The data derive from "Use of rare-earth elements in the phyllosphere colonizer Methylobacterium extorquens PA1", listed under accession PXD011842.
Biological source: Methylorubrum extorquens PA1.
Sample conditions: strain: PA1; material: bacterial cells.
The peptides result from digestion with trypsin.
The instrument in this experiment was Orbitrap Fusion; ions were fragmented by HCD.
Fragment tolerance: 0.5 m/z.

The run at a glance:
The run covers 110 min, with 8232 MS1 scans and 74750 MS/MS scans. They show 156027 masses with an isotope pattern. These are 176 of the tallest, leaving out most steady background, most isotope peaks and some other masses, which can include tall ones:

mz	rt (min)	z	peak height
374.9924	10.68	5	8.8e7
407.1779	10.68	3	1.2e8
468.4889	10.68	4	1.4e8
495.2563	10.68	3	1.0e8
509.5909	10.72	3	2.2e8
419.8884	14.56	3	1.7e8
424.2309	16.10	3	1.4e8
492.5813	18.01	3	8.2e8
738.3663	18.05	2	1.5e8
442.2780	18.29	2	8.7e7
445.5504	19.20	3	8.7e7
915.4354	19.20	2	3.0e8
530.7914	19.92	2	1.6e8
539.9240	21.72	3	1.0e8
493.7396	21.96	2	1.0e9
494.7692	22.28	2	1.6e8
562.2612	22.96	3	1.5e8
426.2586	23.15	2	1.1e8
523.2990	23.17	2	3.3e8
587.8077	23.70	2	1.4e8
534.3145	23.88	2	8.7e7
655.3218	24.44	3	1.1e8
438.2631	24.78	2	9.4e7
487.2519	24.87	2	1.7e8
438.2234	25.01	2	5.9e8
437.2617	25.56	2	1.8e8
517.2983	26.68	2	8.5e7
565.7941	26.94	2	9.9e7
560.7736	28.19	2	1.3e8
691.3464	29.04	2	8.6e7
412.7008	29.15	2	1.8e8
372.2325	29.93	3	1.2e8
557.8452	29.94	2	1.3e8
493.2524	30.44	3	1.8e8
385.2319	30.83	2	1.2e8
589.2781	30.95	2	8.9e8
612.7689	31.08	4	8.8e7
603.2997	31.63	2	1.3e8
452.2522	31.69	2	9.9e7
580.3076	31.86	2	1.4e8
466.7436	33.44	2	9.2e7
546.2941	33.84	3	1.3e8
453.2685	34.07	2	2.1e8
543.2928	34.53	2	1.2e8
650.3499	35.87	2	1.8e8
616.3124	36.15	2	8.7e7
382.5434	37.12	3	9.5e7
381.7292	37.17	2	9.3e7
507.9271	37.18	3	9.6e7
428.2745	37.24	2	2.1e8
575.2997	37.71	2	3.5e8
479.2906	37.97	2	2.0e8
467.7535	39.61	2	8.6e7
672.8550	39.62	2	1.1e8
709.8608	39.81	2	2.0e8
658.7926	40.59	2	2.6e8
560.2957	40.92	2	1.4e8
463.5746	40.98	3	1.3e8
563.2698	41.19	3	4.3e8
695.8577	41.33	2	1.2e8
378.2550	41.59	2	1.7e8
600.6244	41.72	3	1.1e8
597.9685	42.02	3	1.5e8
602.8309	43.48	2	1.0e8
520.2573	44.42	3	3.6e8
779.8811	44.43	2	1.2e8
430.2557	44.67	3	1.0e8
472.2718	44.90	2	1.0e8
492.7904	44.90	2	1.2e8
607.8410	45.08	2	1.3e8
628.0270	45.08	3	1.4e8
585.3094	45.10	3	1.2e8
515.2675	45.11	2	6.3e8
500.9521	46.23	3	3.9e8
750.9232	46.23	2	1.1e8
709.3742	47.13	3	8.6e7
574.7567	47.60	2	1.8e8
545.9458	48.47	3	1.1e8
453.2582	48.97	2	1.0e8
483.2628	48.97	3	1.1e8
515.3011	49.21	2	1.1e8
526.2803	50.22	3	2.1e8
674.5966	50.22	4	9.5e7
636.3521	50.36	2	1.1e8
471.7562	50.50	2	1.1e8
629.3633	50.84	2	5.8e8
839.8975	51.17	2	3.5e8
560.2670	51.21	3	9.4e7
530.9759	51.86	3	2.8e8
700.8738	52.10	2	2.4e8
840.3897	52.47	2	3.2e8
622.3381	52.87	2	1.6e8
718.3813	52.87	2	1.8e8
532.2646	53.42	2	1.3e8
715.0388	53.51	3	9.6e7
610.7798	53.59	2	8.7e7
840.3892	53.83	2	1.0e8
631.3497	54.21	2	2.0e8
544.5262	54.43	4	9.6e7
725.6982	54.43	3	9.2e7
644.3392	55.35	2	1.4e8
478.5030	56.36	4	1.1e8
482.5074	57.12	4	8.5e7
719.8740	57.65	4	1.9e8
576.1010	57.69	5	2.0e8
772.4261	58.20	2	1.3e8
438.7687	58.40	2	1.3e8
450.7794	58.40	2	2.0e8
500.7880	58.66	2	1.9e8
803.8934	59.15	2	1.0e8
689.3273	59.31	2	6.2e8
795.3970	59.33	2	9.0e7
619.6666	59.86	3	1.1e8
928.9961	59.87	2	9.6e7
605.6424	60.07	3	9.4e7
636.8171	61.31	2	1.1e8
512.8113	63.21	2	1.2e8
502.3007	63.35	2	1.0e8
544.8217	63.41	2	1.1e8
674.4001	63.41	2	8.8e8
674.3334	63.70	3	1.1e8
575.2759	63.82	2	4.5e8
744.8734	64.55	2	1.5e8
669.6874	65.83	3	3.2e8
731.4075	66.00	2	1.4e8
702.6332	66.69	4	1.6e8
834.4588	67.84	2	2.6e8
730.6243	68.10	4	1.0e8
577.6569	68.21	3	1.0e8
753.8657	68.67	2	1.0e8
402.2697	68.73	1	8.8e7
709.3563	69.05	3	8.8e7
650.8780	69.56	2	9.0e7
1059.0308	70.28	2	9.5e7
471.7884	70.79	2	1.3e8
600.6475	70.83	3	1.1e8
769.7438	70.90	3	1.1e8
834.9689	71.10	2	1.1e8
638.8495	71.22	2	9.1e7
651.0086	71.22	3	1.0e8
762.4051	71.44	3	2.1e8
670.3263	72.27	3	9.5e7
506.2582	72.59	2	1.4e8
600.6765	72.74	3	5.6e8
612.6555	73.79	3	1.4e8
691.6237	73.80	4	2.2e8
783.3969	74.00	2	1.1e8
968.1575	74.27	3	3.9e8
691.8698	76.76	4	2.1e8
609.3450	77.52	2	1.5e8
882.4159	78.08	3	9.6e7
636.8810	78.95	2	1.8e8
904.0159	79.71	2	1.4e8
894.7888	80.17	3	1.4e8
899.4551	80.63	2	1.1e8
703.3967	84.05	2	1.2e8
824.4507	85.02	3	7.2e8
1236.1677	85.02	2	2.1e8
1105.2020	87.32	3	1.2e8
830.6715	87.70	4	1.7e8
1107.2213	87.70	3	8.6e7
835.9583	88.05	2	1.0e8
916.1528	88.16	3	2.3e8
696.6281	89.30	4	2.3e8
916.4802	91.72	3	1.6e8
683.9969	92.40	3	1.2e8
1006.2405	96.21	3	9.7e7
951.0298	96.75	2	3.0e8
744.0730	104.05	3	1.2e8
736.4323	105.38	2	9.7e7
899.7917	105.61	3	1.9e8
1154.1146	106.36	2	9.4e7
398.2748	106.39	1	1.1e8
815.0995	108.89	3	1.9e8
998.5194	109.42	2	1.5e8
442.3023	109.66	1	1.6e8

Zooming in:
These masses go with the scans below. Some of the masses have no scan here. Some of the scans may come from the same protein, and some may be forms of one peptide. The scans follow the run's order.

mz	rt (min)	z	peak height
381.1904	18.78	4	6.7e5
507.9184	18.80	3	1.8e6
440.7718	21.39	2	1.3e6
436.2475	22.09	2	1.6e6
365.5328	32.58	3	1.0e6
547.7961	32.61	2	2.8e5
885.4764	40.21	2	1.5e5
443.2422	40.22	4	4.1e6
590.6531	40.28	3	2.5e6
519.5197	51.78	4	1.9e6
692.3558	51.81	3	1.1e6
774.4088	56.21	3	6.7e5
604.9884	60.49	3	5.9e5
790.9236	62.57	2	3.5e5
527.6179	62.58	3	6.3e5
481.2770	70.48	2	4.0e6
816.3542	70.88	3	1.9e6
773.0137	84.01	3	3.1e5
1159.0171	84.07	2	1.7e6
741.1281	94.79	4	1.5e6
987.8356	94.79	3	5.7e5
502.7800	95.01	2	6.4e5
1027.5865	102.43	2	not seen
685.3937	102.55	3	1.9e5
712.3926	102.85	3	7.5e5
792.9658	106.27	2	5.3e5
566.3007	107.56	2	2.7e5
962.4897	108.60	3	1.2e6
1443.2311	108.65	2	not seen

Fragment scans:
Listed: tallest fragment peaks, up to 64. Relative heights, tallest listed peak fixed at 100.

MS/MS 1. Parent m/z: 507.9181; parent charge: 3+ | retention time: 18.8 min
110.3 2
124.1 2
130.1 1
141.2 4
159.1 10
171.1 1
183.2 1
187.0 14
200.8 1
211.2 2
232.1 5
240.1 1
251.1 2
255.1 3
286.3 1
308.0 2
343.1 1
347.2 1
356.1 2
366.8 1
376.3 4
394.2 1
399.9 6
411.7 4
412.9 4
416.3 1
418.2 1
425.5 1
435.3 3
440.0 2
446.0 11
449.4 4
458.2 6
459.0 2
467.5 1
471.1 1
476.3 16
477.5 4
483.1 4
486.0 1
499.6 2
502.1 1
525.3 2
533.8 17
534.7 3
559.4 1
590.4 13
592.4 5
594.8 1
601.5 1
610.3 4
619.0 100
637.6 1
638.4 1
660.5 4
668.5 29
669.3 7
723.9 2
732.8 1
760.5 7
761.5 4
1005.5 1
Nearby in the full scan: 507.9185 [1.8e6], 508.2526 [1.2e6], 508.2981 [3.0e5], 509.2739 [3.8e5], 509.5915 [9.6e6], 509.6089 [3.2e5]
Peptide: GEVGLDEAHRPEGR - 99%
From: DUF2125 domain-containing protein (BK022_08110, A0A1S1P8T8, Methylorubrum extorquens)
Assignments: a2 at 159.1, b2 at 187.0, y2 at 232.1, y6^2 at 376.3, y7^2 at 411.7, y12^3 or b9-H2O^2 at 446.0, y4 at 458.2, y8^2 at 476.3, y9^2 at 533.8, y10^2 at 590.4, y11^2 at 619.0, y12^2 at 668.5

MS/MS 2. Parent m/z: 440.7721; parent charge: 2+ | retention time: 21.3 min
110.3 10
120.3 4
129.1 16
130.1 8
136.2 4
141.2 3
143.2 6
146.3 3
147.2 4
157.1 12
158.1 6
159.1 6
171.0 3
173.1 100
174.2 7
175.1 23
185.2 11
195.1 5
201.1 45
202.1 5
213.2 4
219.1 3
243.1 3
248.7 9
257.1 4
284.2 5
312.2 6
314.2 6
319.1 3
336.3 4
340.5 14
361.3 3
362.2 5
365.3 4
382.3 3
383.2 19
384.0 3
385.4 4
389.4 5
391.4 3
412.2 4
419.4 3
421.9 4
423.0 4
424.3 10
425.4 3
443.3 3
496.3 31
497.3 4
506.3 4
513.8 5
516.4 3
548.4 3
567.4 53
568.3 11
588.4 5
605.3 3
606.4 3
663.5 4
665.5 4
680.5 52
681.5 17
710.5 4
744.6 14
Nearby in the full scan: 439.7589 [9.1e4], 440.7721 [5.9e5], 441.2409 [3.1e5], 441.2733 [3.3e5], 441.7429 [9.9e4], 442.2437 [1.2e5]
Peptide: TVIAIAHR - 98%
From: ABC transporter (BK022_10750, A0A1S1P6G6, Methylorubrum extorquens)
Assignments: Imm-H at 110.3, y1-H2O at 157.1, a2 at 173.1, y1 at 175.1, b2 at 201.1, y4^2 at 248.7, y2 at 312.2, b3 at 314.2, y3 at 383.2, y3 isotope at 384.0, y4 at 496.3, y4 isotope at 497.3, y5 at 567.4, y5 isotope at 568.3, y6 at 680.5, y6 isotope at 681.5

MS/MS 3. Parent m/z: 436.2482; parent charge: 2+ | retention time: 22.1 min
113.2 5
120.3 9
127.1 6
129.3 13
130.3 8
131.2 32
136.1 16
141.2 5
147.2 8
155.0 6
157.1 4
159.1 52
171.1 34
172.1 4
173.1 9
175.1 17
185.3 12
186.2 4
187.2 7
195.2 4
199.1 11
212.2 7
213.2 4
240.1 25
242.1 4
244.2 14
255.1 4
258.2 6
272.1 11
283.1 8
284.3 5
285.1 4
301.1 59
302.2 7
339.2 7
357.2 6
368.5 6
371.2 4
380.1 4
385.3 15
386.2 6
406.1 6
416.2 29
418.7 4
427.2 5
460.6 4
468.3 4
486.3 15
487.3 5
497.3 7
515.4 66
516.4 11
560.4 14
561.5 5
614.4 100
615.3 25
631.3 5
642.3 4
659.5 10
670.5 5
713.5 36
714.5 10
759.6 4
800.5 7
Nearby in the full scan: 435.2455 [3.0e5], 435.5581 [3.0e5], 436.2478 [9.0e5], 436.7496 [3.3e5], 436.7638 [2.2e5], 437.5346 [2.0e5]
Peptide: ASVVVDGPK - 99%
From: DUF2125 domain-containing protein (BK022_08110, A0A1S1P8T8, Methylorubrum extorquens)
Assignments: a2 at 131.2, b2-H2O at 141.2, y1 at 147.2, b2 at 159.1, b3-H2O at 240.1, y2 at 244.2, b3 at 258.2, y3 at 301.1, b4-H2O at 339.2, b4 at 357.2, y4 at 416.2, y5-H2O at 497.3, y5 at 515.4, y5 isotope at 516.4, y6 at 614.4, y6 isotope at 615.3, y7 at 713.5, y7 isotope at 714.5, y8 at 800.5

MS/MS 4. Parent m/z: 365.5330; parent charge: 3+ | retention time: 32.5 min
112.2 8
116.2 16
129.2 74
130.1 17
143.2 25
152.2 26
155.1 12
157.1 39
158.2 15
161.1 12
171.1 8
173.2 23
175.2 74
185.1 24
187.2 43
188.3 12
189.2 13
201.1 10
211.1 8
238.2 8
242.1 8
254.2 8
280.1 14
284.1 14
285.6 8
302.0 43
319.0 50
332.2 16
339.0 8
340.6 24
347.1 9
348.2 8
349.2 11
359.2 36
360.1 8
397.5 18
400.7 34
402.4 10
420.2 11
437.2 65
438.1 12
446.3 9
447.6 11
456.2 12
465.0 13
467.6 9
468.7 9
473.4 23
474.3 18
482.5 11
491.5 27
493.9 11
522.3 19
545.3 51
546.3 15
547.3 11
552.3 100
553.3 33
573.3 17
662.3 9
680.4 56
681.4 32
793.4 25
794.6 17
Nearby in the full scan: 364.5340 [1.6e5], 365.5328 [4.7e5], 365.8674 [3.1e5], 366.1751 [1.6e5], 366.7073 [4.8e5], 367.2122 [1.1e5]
Peptide: LSTLKDFDR - 99%
From: ABC transporter (BK022_10750, A0A1S1P6G6, Methylorubrum extorquens)
Assignments: y1-H2O at 157.1, a2 at 173.2, y1 at 175.2, b2 at 201.1, b3-H2O at 284.1, y5^2 at 340.6, y6^2 at 397.5, y3-NH3 at 420.2, y3 at 437.2, y3 isotope at 438.1, y8^2 at 491.5, y4 at 552.3, y4 isotope at 553.3, y5 at 680.4, y5 isotope at 681.4, y6 at 793.4

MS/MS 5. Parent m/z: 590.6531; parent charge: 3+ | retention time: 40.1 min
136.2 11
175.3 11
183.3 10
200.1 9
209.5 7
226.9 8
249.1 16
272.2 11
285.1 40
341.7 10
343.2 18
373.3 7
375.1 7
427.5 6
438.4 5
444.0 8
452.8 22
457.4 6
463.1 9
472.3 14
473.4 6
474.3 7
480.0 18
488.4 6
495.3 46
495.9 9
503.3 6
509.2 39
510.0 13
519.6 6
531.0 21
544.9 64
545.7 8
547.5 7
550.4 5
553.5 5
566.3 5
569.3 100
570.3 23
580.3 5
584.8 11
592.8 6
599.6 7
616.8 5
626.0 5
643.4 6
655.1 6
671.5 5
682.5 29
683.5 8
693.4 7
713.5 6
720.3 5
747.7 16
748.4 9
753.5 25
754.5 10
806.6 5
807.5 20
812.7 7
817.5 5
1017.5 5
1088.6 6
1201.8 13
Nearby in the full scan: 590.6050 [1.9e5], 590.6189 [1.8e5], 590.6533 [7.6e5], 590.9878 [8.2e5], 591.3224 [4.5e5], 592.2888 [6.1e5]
Peptide: YLAHAHGGPLALPEAPR - 99%
From: a variant or close relative of Glutathione S-transferase (BK022_08235, A0A1S1P248, Methylorubrum extorquens)
Assignments: Imm-Y at 136.2, a2 at 249.1, y2 at 272.2, y5^2 at 285.1, y6^2 at 341.7, y3 at 343.2, b9^2 at 452.8, y4 at 472.3, b10^2 at 509.2, b11^2 at 544.9, y5 at 569.3, y5 isotope at 570.3, prec-H2O^3 at 584.8, y13^2 at 643.4, y6 at 682.5, y6 isotope at 683.5, b6 at 693.4, y15^2 at 747.7, y7 at 753.5, y7 isotope at 754.5, b8 at 807.5, b10 at 1017.5, b11 at 1088.6, b12 at 1201.8

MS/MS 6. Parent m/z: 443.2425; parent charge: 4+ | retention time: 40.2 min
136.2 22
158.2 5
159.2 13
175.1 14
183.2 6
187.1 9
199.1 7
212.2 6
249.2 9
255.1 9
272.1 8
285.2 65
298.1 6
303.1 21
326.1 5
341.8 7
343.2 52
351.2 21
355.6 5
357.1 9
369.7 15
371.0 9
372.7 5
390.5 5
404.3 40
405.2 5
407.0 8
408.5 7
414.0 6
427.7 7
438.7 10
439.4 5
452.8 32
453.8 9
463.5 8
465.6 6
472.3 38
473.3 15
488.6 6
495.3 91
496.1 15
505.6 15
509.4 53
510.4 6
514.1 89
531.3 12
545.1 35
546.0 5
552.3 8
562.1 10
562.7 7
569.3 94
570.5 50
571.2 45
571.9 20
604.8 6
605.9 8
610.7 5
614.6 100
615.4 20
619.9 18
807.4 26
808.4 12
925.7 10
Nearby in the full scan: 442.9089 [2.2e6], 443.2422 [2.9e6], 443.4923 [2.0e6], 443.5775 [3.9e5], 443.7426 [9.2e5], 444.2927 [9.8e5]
The same neutral mass as scan 5, at another charge and at about the same time. Recurring here: scan 5's b10^2, b11^2, y2, y3, y4, y5, y5^2 and y6^2.
Peptide: YLAHAHGGPLALPEAPR - 99%
From: a variant or close relative of Glutathione S-transferase (BK022_08235, A0A1S1P248, Methylorubrum extorquens)
Assignments: y1-NH3 at 158.2, y1 at 175.1, a2 at 249.2, y2-NH3 at 255.1, y2 at 272.1, y5^2 at 285.2, y6^2 at 341.8, y3 at 343.2, b8^2 at 404.3, prec-H2O^4 at 438.7, b9^2 at 452.8, y4 at 472.3, y4 isotope at 473.3, b10^2 at 509.4, b11^2 at 545.1, y5-NH3 at 552.3, y5 at 569.3, b8 at 807.4, b8 isotope at 808.4

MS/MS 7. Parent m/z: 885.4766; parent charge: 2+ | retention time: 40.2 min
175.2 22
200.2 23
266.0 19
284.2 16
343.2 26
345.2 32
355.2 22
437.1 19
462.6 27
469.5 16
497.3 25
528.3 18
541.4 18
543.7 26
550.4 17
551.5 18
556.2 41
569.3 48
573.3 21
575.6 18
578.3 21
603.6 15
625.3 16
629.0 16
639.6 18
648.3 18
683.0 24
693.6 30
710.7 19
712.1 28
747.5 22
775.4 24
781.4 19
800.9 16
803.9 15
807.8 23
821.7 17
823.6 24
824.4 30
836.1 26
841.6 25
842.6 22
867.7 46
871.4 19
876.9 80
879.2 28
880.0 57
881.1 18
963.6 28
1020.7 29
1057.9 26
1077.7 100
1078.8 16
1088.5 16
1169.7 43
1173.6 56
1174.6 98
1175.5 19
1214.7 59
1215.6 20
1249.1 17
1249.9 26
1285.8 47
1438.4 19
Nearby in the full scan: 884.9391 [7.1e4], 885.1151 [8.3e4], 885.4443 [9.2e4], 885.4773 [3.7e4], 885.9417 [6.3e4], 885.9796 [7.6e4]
The same neutral mass as scan 5, at another charge and at about the same time. Shared peaks include that scan's b6, b11, y3, y5 and y15^2.
Peptide: YLAHAHGGPLALPEAPR - 99%
From: a variant or close relative of Glutathione S-transferase (BK022_08235, A0A1S1P248, Methylorubrum extorquens)
Assignments: y1 at 175.2, y3 at 343.2, a5 at 528.3, b5 at 556.2, y5 at 569.3, b6 at 693.6, y14^2 at 712.1, y15^2 at 747.5, prec-H2O^2 at 876.9, y9 at 963.6, y10 at 1020.7, y11 at 1077.7, y11 isotope at 1078.8, b11 at 1088.5, y12 at 1214.7, y12 isotope at 1215.6, y13 at 1285.8

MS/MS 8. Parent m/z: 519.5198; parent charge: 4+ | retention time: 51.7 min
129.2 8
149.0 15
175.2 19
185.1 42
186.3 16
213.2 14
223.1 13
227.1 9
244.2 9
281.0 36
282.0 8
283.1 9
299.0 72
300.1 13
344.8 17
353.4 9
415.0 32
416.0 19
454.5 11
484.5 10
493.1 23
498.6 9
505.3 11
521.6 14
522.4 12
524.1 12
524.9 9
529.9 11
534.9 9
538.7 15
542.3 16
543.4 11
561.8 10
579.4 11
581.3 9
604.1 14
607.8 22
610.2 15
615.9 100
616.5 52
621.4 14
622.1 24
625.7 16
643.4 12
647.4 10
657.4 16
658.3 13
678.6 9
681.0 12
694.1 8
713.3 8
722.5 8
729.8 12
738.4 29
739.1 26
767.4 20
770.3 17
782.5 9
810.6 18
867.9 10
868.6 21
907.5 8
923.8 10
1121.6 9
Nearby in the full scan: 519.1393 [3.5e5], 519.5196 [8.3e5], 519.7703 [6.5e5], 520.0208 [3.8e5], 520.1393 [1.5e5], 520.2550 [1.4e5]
Peptide: IVQDGSPEKLTHLDGFYR - 99%
From: ABC transporter (BK022_10750, A0A1S1P6G6, Methylorubrum extorquens)
Assignments: y1 at 175.2, a2 at 185.1, b2 at 213.2, y4 at 542.3, y9^2 at 561.8, y16-H2O^3 at 615.9, y10-H2O^2 at 616.5, y10^2 at 625.7, y5 at 657.4, y12^2 at 738.4, b14^2 at 767.4, y6 at 770.3, y14^2 at 810.6, y15^2 at 867.9, y7 at 907.5, y9 at 1121.6

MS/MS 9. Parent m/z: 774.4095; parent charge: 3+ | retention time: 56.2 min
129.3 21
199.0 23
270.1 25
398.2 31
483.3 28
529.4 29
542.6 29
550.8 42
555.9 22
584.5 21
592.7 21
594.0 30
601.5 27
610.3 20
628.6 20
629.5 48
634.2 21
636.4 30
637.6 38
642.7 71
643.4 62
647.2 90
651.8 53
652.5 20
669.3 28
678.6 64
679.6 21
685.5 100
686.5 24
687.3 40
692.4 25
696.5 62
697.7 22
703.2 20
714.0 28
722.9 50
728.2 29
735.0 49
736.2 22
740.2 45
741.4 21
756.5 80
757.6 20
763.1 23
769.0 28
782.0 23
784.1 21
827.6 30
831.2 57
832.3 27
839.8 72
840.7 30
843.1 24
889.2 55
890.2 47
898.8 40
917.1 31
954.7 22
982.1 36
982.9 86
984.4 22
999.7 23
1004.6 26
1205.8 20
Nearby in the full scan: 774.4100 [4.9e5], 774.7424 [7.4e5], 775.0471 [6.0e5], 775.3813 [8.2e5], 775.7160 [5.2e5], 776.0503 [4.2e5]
Peptide: ESAAGEVQAADSPNGLKPLPTLR - 90%
From: DUF2125 domain-containing protein (BK022_08110, A0A1S1P8T8, Methylorubrum extorquens)
Assignments: b2-H2O at 199.0, b3-H2O or y2-H2O at 270.1, b5-H2O at 398.2, y18^3 at 636.4, y12^2 at 647.2, y6 at 696.5, y14^2 at 740.2, y16^2 at 839.8, y17^2 at 889.2, y19^2 at 982.1, y11 at 1205.8

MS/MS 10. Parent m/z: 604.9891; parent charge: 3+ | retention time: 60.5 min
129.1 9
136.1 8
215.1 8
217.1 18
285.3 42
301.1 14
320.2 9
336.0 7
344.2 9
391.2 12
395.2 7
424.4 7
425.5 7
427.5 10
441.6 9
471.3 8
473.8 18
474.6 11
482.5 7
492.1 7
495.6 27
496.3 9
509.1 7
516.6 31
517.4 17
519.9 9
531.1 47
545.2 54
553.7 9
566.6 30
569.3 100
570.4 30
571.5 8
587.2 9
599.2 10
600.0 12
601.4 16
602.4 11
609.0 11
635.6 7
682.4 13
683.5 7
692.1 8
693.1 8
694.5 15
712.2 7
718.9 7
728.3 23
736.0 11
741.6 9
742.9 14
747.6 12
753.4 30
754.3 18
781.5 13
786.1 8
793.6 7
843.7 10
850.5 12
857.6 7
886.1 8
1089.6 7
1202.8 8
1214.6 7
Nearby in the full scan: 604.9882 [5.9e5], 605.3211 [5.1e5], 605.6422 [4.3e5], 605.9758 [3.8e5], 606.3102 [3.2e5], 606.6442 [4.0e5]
Against scan 6, this peptide measures about 43.00 Da heavier. Recurring here: that scan's y5 and y5^2. Moved by the same mass, divided by the ion's charge: that scan's b8 to 850.5, b10^2 to 531.1, b11^2 to 566.6.
Peptide: (carb)-YLAHAHGGPLALPEAPR - 85%
From: a variant or close relative of Glutathione S-transferase (BK022_08235, A0A1S1P248, Methylorubrum extorquens)
Assignments: Imm-Y at 136.1, y5^2 at 285.3, b2 at 320.2, b3 at 391.2, y9^2 at 482.5, b10^2 at 531.1, b11^2 at 566.6, y5 at 569.3, y5 isotope at 570.4, y6 at 682.4, y6 isotope at 683.5, y14^2 at 712.2, b14^2 at 736.0, y15^2 at 747.6, y7 at 753.4, y7 isotope at 754.3, b8 at 850.5, y12 at 1214.6

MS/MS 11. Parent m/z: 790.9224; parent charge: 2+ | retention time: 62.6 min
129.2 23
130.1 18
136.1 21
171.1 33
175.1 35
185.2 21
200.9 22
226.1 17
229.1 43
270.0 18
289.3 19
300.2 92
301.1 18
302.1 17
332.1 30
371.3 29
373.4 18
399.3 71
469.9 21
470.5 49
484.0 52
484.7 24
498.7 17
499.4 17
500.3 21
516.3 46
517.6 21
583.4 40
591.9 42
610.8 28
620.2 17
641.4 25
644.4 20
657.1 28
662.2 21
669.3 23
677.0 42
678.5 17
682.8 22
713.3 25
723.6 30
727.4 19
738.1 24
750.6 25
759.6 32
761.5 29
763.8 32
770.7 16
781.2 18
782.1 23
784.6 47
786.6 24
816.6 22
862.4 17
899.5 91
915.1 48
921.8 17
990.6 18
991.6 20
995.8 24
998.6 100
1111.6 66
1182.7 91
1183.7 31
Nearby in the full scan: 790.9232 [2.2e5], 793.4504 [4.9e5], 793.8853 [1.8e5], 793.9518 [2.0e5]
Peptide: DLAVALVDATQHTAR - 99%
From: ABC transporter (BK022_10750, A0A1S1P6G6, Methylorubrum extorquens)
Assignments: y1 at 175.1, b2 at 229.1, b3 at 300.2, a4 at 371.3, b4 at 399.3, b5 at 470.5, b6 at 583.4, y11^2 at 591.9, y12^2 at 641.4, y13^2 at 677.0, y6 at 713.3, prec-H2O^2 at 782.1, y7 at 784.6, y8 at 899.5, y9 at 998.6, y10 at 1111.6, y11 at 1182.7, y11 isotope at 1183.7

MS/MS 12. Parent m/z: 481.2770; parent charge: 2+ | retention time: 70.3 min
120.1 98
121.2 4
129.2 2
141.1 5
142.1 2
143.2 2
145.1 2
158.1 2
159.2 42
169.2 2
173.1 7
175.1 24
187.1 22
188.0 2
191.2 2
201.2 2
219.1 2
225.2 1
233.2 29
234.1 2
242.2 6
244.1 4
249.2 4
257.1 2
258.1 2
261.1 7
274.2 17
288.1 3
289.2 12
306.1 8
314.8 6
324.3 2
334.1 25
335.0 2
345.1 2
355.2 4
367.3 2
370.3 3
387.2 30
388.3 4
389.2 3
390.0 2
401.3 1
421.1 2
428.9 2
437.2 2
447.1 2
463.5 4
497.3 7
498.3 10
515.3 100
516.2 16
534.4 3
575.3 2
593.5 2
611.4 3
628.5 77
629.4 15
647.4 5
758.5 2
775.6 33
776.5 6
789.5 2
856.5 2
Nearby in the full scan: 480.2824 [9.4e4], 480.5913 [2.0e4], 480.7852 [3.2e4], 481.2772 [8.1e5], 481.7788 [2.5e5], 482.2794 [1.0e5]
Peptide: DAFLQLVR - 99%
From: Glutathione S-transferase (BK022_08235, A0A1S1P248, Methylorubrum extorquens)
Assignments: Imm-F at 120.1, y1-NH3 at 158.1, a2 at 159.2, y1 at 175.1, b2 at 187.1, y2 at 274.2, a3 at 306.1, y5^2 at 314.8, b3 at 334.1, y3 at 387.2, b4 at 447.1, y4-H2O at 497.3, y4-NH3 at 498.3, y4 at 515.3, y4 isotope at 516.2, b5 at 575.3, y5-NH3 at 611.4, y5 at 628.5, y5 isotope at 629.4, y6 at 775.6, y6 isotope at 776.5

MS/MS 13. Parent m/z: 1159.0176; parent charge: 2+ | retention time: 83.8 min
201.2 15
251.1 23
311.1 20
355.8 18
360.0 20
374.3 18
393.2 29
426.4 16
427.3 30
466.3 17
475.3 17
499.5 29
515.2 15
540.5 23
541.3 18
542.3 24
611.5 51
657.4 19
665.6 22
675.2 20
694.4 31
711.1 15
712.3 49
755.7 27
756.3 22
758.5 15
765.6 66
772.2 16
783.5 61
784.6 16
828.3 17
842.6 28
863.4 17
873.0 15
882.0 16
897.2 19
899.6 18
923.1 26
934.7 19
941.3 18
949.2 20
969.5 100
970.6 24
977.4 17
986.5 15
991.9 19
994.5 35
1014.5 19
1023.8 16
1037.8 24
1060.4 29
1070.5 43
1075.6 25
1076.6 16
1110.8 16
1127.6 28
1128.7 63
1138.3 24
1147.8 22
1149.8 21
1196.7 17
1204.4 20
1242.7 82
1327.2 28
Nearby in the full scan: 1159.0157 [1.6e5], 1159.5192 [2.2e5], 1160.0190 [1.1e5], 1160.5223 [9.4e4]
Peptide: HLAAFATAWTGDPTLDDDEEAA - 99%
From: Uncharacterized protein (BK022_00450, A0A1S1PE65, Methylorubrum extorquens)
Assignments: b2 at 251.1, b4 at 393.2, b6 at 611.5, b7-H2O at 694.4, b7 at 712.3, b8 at 783.5, b8 isotope at 784.6, b9 at 969.5, b9 isotope at 970.6, b10 at 1070.5, y10 at 1075.6, y10 isotope at 1076.6, b11 at 1127.6, b12 at 1242.7

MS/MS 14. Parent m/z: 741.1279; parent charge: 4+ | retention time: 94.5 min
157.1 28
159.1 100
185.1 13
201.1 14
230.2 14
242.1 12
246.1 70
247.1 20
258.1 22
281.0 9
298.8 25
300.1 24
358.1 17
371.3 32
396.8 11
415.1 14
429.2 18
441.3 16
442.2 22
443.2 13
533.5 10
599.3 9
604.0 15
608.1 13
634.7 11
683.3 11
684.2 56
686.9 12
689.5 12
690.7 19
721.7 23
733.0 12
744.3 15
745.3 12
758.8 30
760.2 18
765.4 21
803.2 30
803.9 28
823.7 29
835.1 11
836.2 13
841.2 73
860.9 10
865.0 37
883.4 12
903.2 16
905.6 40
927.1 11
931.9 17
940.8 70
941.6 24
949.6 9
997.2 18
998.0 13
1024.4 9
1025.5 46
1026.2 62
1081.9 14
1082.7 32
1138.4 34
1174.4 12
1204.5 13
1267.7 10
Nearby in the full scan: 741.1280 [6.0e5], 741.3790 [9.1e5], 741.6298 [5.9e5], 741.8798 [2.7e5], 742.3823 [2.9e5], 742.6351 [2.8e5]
Peptide: ALWALDELGLAYEHIEAGGAHGIVNDAR - 99%
From: Glutathione S-transferase (BK022_08235, A0A1S1P248, Methylorubrum extorquens)
Assignments: a2 or y1-H2O at 157.1, Imm-W at 159.1, b2 at 185.1, y2 at 246.1, b3 at 371.3, y8^2 at 441.3, b4 at 442.2, y17^3 at 604.0, y20^3 at 684.2, y14^2 at 690.7, y7 at 744.3, y15^2 at 758.8, y23^3 at 803.2, y16^2 at 823.7, y24^3 at 841.2, y18^2 at 940.8, y19^2 at 997.2, y20^2 at 1025.5, b10 at 1082.7, b22^2 at 1138.4, y23^2 at 1204.5

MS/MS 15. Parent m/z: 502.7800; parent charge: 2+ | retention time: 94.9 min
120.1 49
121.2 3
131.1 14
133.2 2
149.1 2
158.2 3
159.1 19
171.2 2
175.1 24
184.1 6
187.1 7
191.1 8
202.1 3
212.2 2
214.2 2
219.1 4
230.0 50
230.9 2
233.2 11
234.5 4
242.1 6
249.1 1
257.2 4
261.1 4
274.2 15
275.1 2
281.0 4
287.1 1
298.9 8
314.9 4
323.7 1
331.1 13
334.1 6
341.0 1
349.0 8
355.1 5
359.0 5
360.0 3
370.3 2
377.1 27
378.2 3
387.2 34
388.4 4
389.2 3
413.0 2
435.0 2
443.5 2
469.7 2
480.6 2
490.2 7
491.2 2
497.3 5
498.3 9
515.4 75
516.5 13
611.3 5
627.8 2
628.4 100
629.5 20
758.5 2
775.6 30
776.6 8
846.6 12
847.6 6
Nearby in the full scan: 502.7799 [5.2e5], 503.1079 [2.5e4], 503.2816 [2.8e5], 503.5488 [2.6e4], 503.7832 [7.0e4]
Relative to scan 12, the neutral mass is about 43.01 Da heavier. The peaks in common include scan 12's y1, y2, y3, y4, y5, y5^2 and y6. Shifted by that mass: scan 12's b2 to 230.0, b3 to 377.1, b4 to 490.2.
Peptide: (carb)-DAFLQLVR - 85%
From: Glutathione S-transferase (BK022_08235, A0A1S1P248, Methylorubrum extorquens)
Assignments: Imm-F at 120.1, a1 at 131.1, y1-NH3 at 158.2, b1 at 159.1, y1 at 175.1, a2 at 202.1, b2-H2O at 212.2, b2 at 230.0, y2-NH3 at 257.2, y2 at 274.2, y5^2 at 314.9, b3 at 377.1, b3 isotope at 378.2, y3 at 387.2, b4 at 490.2, b4 isotope at 491.2, y4-H2O at 497.3, y4-NH3 at 498.3, y4 at 515.4, y4 isotope at 516.5, y5 at 628.4, y5 isotope at 629.5, y6-NH3 at 758.5, y6 at 775.6, y6 isotope at 776.6, y7 at 846.6, y7 isotope at 847.6

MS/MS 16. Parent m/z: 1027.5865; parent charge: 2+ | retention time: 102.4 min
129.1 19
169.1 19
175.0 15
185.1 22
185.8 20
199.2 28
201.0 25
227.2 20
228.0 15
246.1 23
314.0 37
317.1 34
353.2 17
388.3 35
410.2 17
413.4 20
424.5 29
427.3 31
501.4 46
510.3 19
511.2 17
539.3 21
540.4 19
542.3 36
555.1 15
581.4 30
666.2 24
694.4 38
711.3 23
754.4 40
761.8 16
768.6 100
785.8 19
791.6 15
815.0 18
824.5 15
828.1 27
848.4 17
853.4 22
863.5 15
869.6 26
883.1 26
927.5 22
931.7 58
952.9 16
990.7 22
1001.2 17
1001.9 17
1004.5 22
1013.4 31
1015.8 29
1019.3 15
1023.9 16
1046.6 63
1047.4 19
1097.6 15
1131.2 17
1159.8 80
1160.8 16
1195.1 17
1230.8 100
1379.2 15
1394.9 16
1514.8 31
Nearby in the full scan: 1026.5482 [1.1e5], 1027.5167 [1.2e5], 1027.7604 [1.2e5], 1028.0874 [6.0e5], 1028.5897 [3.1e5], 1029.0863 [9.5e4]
Peptide: LLAELNGLALDYPAVIAAAR - 99%
From: 4-diphosphocytidyl-2-C-methyl-D-erythritol kinase (ispE, A9VX42, Methylorubrum extorquens)
Assignments: y1 at 175.0, a2 at 199.2, b2 at 227.2, y2 at 246.1, y3 at 317.1, y4 at 388.3, b4 at 427.3, y5 at 501.4, b7-NH3 at 694.4, b7 at 711.3, y8 at 768.6, b8 at 824.5, y9 at 931.7, b10-H2O at 990.7, y10 at 1046.6, y10 isotope at 1047.4, y11 at 1159.8, y11 isotope at 1160.8, y12 at 1230.8, y15 at 1514.8

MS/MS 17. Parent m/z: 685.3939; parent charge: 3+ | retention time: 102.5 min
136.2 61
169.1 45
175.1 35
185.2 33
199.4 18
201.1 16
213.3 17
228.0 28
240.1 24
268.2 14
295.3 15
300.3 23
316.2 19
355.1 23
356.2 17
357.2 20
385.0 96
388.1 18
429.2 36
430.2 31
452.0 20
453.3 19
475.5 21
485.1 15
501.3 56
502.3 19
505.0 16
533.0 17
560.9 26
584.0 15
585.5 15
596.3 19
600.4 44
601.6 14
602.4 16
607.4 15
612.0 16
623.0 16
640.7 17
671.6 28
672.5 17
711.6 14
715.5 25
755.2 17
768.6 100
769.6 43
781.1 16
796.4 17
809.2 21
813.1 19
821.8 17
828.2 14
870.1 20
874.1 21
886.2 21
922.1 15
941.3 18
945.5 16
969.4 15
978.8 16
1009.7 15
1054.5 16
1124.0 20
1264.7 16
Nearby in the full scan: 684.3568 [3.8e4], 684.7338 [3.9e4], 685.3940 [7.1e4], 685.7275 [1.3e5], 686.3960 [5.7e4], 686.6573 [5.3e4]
Same neutral mass as scan 16, in a different charge state and at about the same time. Recurring here: that scan's b7, y1, y4, y5 and y8.
Peptide: LLAELNGLALDYPAVIAAAR - 90%
From: 4-diphosphocytidyl-2-C-methyl-D-erythritol kinase (ispE, A9VX42, Methylorubrum extorquens)
Assignments: Imm-Y at 136.2, y1 at 175.1, a2 at 199.4, y3-NH3 at 300.3, y8^2 at 385.0, y4 at 388.1, y5 at 501.3, y5 isotope at 502.3, b10^2 at 505.0, y6 at 600.4, y6 isotope at 601.6, y7 at 671.6, b7 at 711.6, y8 at 768.6, y8 isotope at 769.6

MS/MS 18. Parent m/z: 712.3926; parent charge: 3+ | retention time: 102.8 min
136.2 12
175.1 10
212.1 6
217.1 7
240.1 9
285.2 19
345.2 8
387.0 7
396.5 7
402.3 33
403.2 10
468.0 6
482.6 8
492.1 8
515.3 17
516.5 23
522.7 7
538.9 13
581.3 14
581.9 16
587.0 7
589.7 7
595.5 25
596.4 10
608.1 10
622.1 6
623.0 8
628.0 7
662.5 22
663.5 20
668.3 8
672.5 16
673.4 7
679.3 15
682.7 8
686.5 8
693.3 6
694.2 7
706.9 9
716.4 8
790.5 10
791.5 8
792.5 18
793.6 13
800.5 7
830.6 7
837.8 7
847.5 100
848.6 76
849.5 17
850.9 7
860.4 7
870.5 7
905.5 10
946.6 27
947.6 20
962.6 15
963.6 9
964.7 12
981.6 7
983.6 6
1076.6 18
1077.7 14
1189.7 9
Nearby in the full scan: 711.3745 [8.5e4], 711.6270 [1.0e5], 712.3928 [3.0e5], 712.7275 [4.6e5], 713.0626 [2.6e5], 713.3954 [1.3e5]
Peptide: YGSDKGALIGNLVGQFLGGLR - 99%
From: DUF2125 domain-containing protein (BK022_08110, A0A1S1P8T8, Methylorubrum extorquens)
Assignments: Imm-Y at 136.2, y1 at 175.1, b4^2 at 212.1, y3 at 345.2, y4 at 402.3, y4 isotope at 403.2, y5 at 515.3, b11^2 at 538.9, b12^2 at 595.5, y6 at 662.5, y13^2 at 672.5, b7 at 679.3, y7 at 790.5, b8 at 792.5, y8 at 847.5, b9 at 905.5, y9 at 946.6, y9 isotope at 947.6, b10 at 962.6, b10 isotope at 963.6, b11 at 1076.6, b11 isotope at 1077.7, b12 at 1189.7

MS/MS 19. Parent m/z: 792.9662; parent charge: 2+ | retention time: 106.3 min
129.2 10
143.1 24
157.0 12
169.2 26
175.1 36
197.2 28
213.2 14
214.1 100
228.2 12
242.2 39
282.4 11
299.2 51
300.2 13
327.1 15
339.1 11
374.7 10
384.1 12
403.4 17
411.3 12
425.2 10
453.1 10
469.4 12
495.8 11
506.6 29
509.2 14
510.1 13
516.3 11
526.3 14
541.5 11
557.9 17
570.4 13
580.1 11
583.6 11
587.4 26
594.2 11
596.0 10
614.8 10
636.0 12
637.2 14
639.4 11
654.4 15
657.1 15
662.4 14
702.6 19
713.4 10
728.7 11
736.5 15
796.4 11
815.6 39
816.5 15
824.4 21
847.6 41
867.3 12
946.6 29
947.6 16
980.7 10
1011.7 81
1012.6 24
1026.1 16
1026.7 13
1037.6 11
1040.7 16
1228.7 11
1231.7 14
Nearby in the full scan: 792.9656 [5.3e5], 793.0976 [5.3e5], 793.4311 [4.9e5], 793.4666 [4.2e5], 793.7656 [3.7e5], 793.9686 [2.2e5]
Against scan 18, this peptide measures about 550.24 Da lighter. The peaks in common include that scan's y1, y6, y8 and y9. Moved by the same mass: scan 18's b7 to 129.2 (b2 here), b8 to 242.2 (b3 here), b11 to 526.3 (b6 here), b12 to 639.4 (b7 here).
Peptide: GALIGNLVGQFLGGLR - 85%
From: DUF2125 domain-containing protein (BK022_08110, A0A1S1P8T8, Methylorubrum extorquens)
Assignments: b2 at 129.2, y1 at 175.1, a3 at 214.1, b3 at 242.2, b6-NH3 at 509.2, b6 at 526.3, y11^2 at 587.4, b7 at 639.4, y6 at 662.4, y8 at 847.6, y9 at 946.6, y9 isotope at 947.6

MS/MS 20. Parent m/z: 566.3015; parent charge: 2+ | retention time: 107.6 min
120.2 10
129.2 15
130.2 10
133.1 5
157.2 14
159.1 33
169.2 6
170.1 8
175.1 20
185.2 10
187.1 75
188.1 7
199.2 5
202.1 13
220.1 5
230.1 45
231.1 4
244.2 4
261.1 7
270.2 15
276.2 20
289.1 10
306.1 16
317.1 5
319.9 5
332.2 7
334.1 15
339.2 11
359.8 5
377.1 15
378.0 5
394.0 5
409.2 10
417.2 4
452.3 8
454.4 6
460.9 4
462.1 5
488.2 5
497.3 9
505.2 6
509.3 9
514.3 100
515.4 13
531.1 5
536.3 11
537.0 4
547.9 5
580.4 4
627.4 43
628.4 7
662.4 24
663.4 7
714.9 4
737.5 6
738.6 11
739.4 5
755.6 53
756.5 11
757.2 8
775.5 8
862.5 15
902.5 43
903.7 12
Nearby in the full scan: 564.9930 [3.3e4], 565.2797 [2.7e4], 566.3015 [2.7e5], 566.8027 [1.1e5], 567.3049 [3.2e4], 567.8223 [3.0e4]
Peptide: (carb)-WFQLPLER - 85%
From: Glutathione S-transferase (BK022_08235, A0A1S1P248, Methylorubrum extorquens)
Assignments: Imm-F at 120.2, y1-H2O at 157.2, Imm-W at 159.1, y1 at 175.1, a1 at 202.1, b1 at 230.1, b2 at 377.1, b2 isotope at 378.0, y3 at 417.2, b3-NH3 at 488.2, y4-NH3 at 497.3, b3 at 505.2, y4 at 514.3, y4 isotope at 515.4, y5 at 627.4, y5 isotope at 628.4, y6-H2O at 737.5, y6 at 755.6, y6 isotope at 756.5, y7 at 902.5, y7 isotope at 903.7

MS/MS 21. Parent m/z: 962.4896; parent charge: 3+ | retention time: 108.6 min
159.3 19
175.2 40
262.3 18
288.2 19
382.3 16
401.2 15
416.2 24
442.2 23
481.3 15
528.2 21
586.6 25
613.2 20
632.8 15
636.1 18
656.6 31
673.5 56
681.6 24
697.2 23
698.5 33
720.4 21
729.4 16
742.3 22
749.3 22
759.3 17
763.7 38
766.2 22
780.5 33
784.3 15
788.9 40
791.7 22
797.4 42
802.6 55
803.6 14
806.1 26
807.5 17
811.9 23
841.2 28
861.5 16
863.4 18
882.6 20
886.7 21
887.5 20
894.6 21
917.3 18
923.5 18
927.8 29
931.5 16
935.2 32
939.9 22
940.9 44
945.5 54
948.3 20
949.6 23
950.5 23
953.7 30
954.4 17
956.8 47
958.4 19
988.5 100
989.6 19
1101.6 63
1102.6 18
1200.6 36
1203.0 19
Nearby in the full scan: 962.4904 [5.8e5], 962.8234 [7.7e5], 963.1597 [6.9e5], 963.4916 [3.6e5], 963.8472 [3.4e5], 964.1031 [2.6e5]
Peptide: AMNPNGLVPTLEEDGFVLWESNAILR - 99%
From: Glutathione S-transferase (BK022_08235, A0A1S1P248, Methylorubrum extorquens)
Assignments: Imm-W at 159.3, y1 at 175.2, y2 at 288.2, y3 at 401.2, b5 at 528.2, y5 at 586.6, y6 at 673.5, b7 at 698.5, b8 at 797.4, y7 at 802.6, y7 isotope at 803.6, b9 at 894.6, b18-H2O^2 at 940.9, b18^2 at 949.6, prec-H2O^3 at 956.8, y8 at 988.5, y8 isotope at 989.6, y9 at 1101.6, y9 isotope at 1102.6, y10 at 1200.6

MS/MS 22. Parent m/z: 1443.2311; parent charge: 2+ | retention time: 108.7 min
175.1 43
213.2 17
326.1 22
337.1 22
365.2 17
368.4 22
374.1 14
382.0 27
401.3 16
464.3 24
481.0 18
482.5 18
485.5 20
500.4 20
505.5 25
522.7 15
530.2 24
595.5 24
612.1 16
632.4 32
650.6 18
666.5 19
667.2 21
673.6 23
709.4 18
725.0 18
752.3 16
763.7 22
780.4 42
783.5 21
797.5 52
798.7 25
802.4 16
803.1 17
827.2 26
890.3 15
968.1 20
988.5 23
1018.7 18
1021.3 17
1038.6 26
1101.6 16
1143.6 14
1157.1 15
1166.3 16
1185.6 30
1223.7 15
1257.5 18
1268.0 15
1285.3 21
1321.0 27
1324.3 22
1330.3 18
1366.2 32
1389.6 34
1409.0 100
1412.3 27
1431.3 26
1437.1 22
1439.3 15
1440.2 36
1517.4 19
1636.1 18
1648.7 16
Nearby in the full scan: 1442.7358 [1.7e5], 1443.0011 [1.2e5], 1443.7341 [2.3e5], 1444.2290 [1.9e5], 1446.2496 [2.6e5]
Same neutral mass as scan 21, in a different charge state and at about the same time. Shared peaks include scan 21's b8, y3, y6, y7, y8 and y9.
Peptide: AMNPNGLVPTLEEDGFVLWESNAILR - 90%
From: Glutathione S-transferase (BK022_08235, A0A1S1P248, Methylorubrum extorquens)
Assignments: y1 or a2 at 175.1, y3 at 401.3, y6 at 673.6, b8-NH3 at 780.4, b8 at 797.5, y7 at 802.4, y8 at 988.5, y9 at 1101.6, y23^2 at 1285.3, y14 at 1648.7

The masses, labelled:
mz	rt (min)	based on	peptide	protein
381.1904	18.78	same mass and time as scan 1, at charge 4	GEVGLDEAHRPEGR	DUF2125 domain-containing protein (A0A1S1P8T8)
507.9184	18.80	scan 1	GEVGLDEAHRPEGR	DUF2125 domain-containing protein (A0A1S1P8T8)
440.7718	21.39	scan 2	TVIAIAHR	ABC transporter (A0A1S1P6G6)
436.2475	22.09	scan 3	ASVVVDGPK	DUF2125 domain-containing protein (A0A1S1P8T8)
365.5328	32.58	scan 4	LSTLKDFDR	ABC transporter (A0A1S1P6G6)
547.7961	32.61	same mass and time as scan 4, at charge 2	LSTLKDFDR	ABC transporter (A0A1S1P6G6)
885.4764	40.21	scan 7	YLAHAHGGPLALPEAPR	a variant or close relative of Glutathione S-transferase (A0A1S1P248)
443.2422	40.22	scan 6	YLAHAHGGPLALPEAPR	a variant or close relative of Glutathione S-transferase (A0A1S1P248)
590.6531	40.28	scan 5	YLAHAHGGPLALPEAPR	a variant or close relative of Glutathione S-transferase (A0A1S1P248)
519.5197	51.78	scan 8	IVQDGSPEKLTHLDGFYR	ABC transporter (A0A1S1P6G6)
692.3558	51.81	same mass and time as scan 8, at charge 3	IVQDGSPEKLTHLDGFYR	ABC transporter (A0A1S1P6G6)
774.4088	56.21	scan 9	ESAAGEVQAADSPNGLKPLPTLR	DUF2125 domain-containing protein (A0A1S1P8T8)
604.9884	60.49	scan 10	(carb)-YLAHAHGGPLALPEAPR	a variant or close relative of Glutathione S-transferase (A0A1S1P248)
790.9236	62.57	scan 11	DLAVALVDATQHTAR	ABC transporter (A0A1S1P6G6)
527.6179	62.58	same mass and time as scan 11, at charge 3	DLAVALVDATQHTAR	ABC transporter (A0A1S1P6G6)
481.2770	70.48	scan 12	DAFLQLVR	Glutathione S-transferase (A0A1S1P248)
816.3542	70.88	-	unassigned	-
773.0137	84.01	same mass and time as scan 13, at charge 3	HLAAFATAWTGDPTLDDDEEAA	Uncharacterized protein (A0A1S1PE65)
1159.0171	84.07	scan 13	HLAAFATAWTGDPTLDDDEEAA	Uncharacterized protein (A0A1S1PE65)
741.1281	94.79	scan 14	ALWALDELGLAYEHIEAGGAHGIVNDAR	Glutathione S-transferase (A0A1S1P248)
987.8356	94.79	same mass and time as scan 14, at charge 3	ALWALDELGLAYEHIEAGGAHGIVNDAR	Glutathione S-transferase (A0A1S1P248)
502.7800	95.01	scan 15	(carb)-DAFLQLVR	Glutathione S-transferase (A0A1S1P248)
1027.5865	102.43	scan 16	LLAELNGLALDYPAVIAAAR	ispE
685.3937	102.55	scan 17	LLAELNGLALDYPAVIAAAR	ispE
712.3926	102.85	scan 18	YGSDKGALIGNLVGQFLGGLR	DUF2125 domain-containing protein (A0A1S1P8T8)
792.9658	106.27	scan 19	GALIGNLVGQFLGGLR	DUF2125 domain-containing protein (A0A1S1P8T8)
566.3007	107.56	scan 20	(carb)-WFQLPLER	Glutathione S-transferase (A0A1S1P248)
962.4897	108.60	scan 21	AMNPNGLVPTLEEDGFVLWESNAILR	Glutathione S-transferase (A0A1S1P248)
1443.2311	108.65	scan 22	AMNPNGLVPTLEEDGFVLWESNAILR	Glutathione S-transferase (A0A1S1P248)

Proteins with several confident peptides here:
- Scans 1, 3, 9, 18 and 19: 5 peptides of DUF2125 domain-containing protein (BK022_08110, A0A1S1P8T8, Methylorubrum extorquens). These scans cover residues 149-157, 267-280, 300-320 and 323-345 of its 367 residues.
- Scans 2, 4, 8 and 11: 4 peptides of ABC transporter (BK022_10750, A0A1S1P6G6, Methylorubrum extorquens). These scans cover residues 299-313, 531-547 and 556-573 of its 588 residues.
- Scans 5, 6, 7, 10, 12, 14, 15, 20, 21 and 22: 5 peptides of Glutathione S-transferase (BK022_08235, A0A1S1P248, Methylorubrum extorquens) or of its close relatives.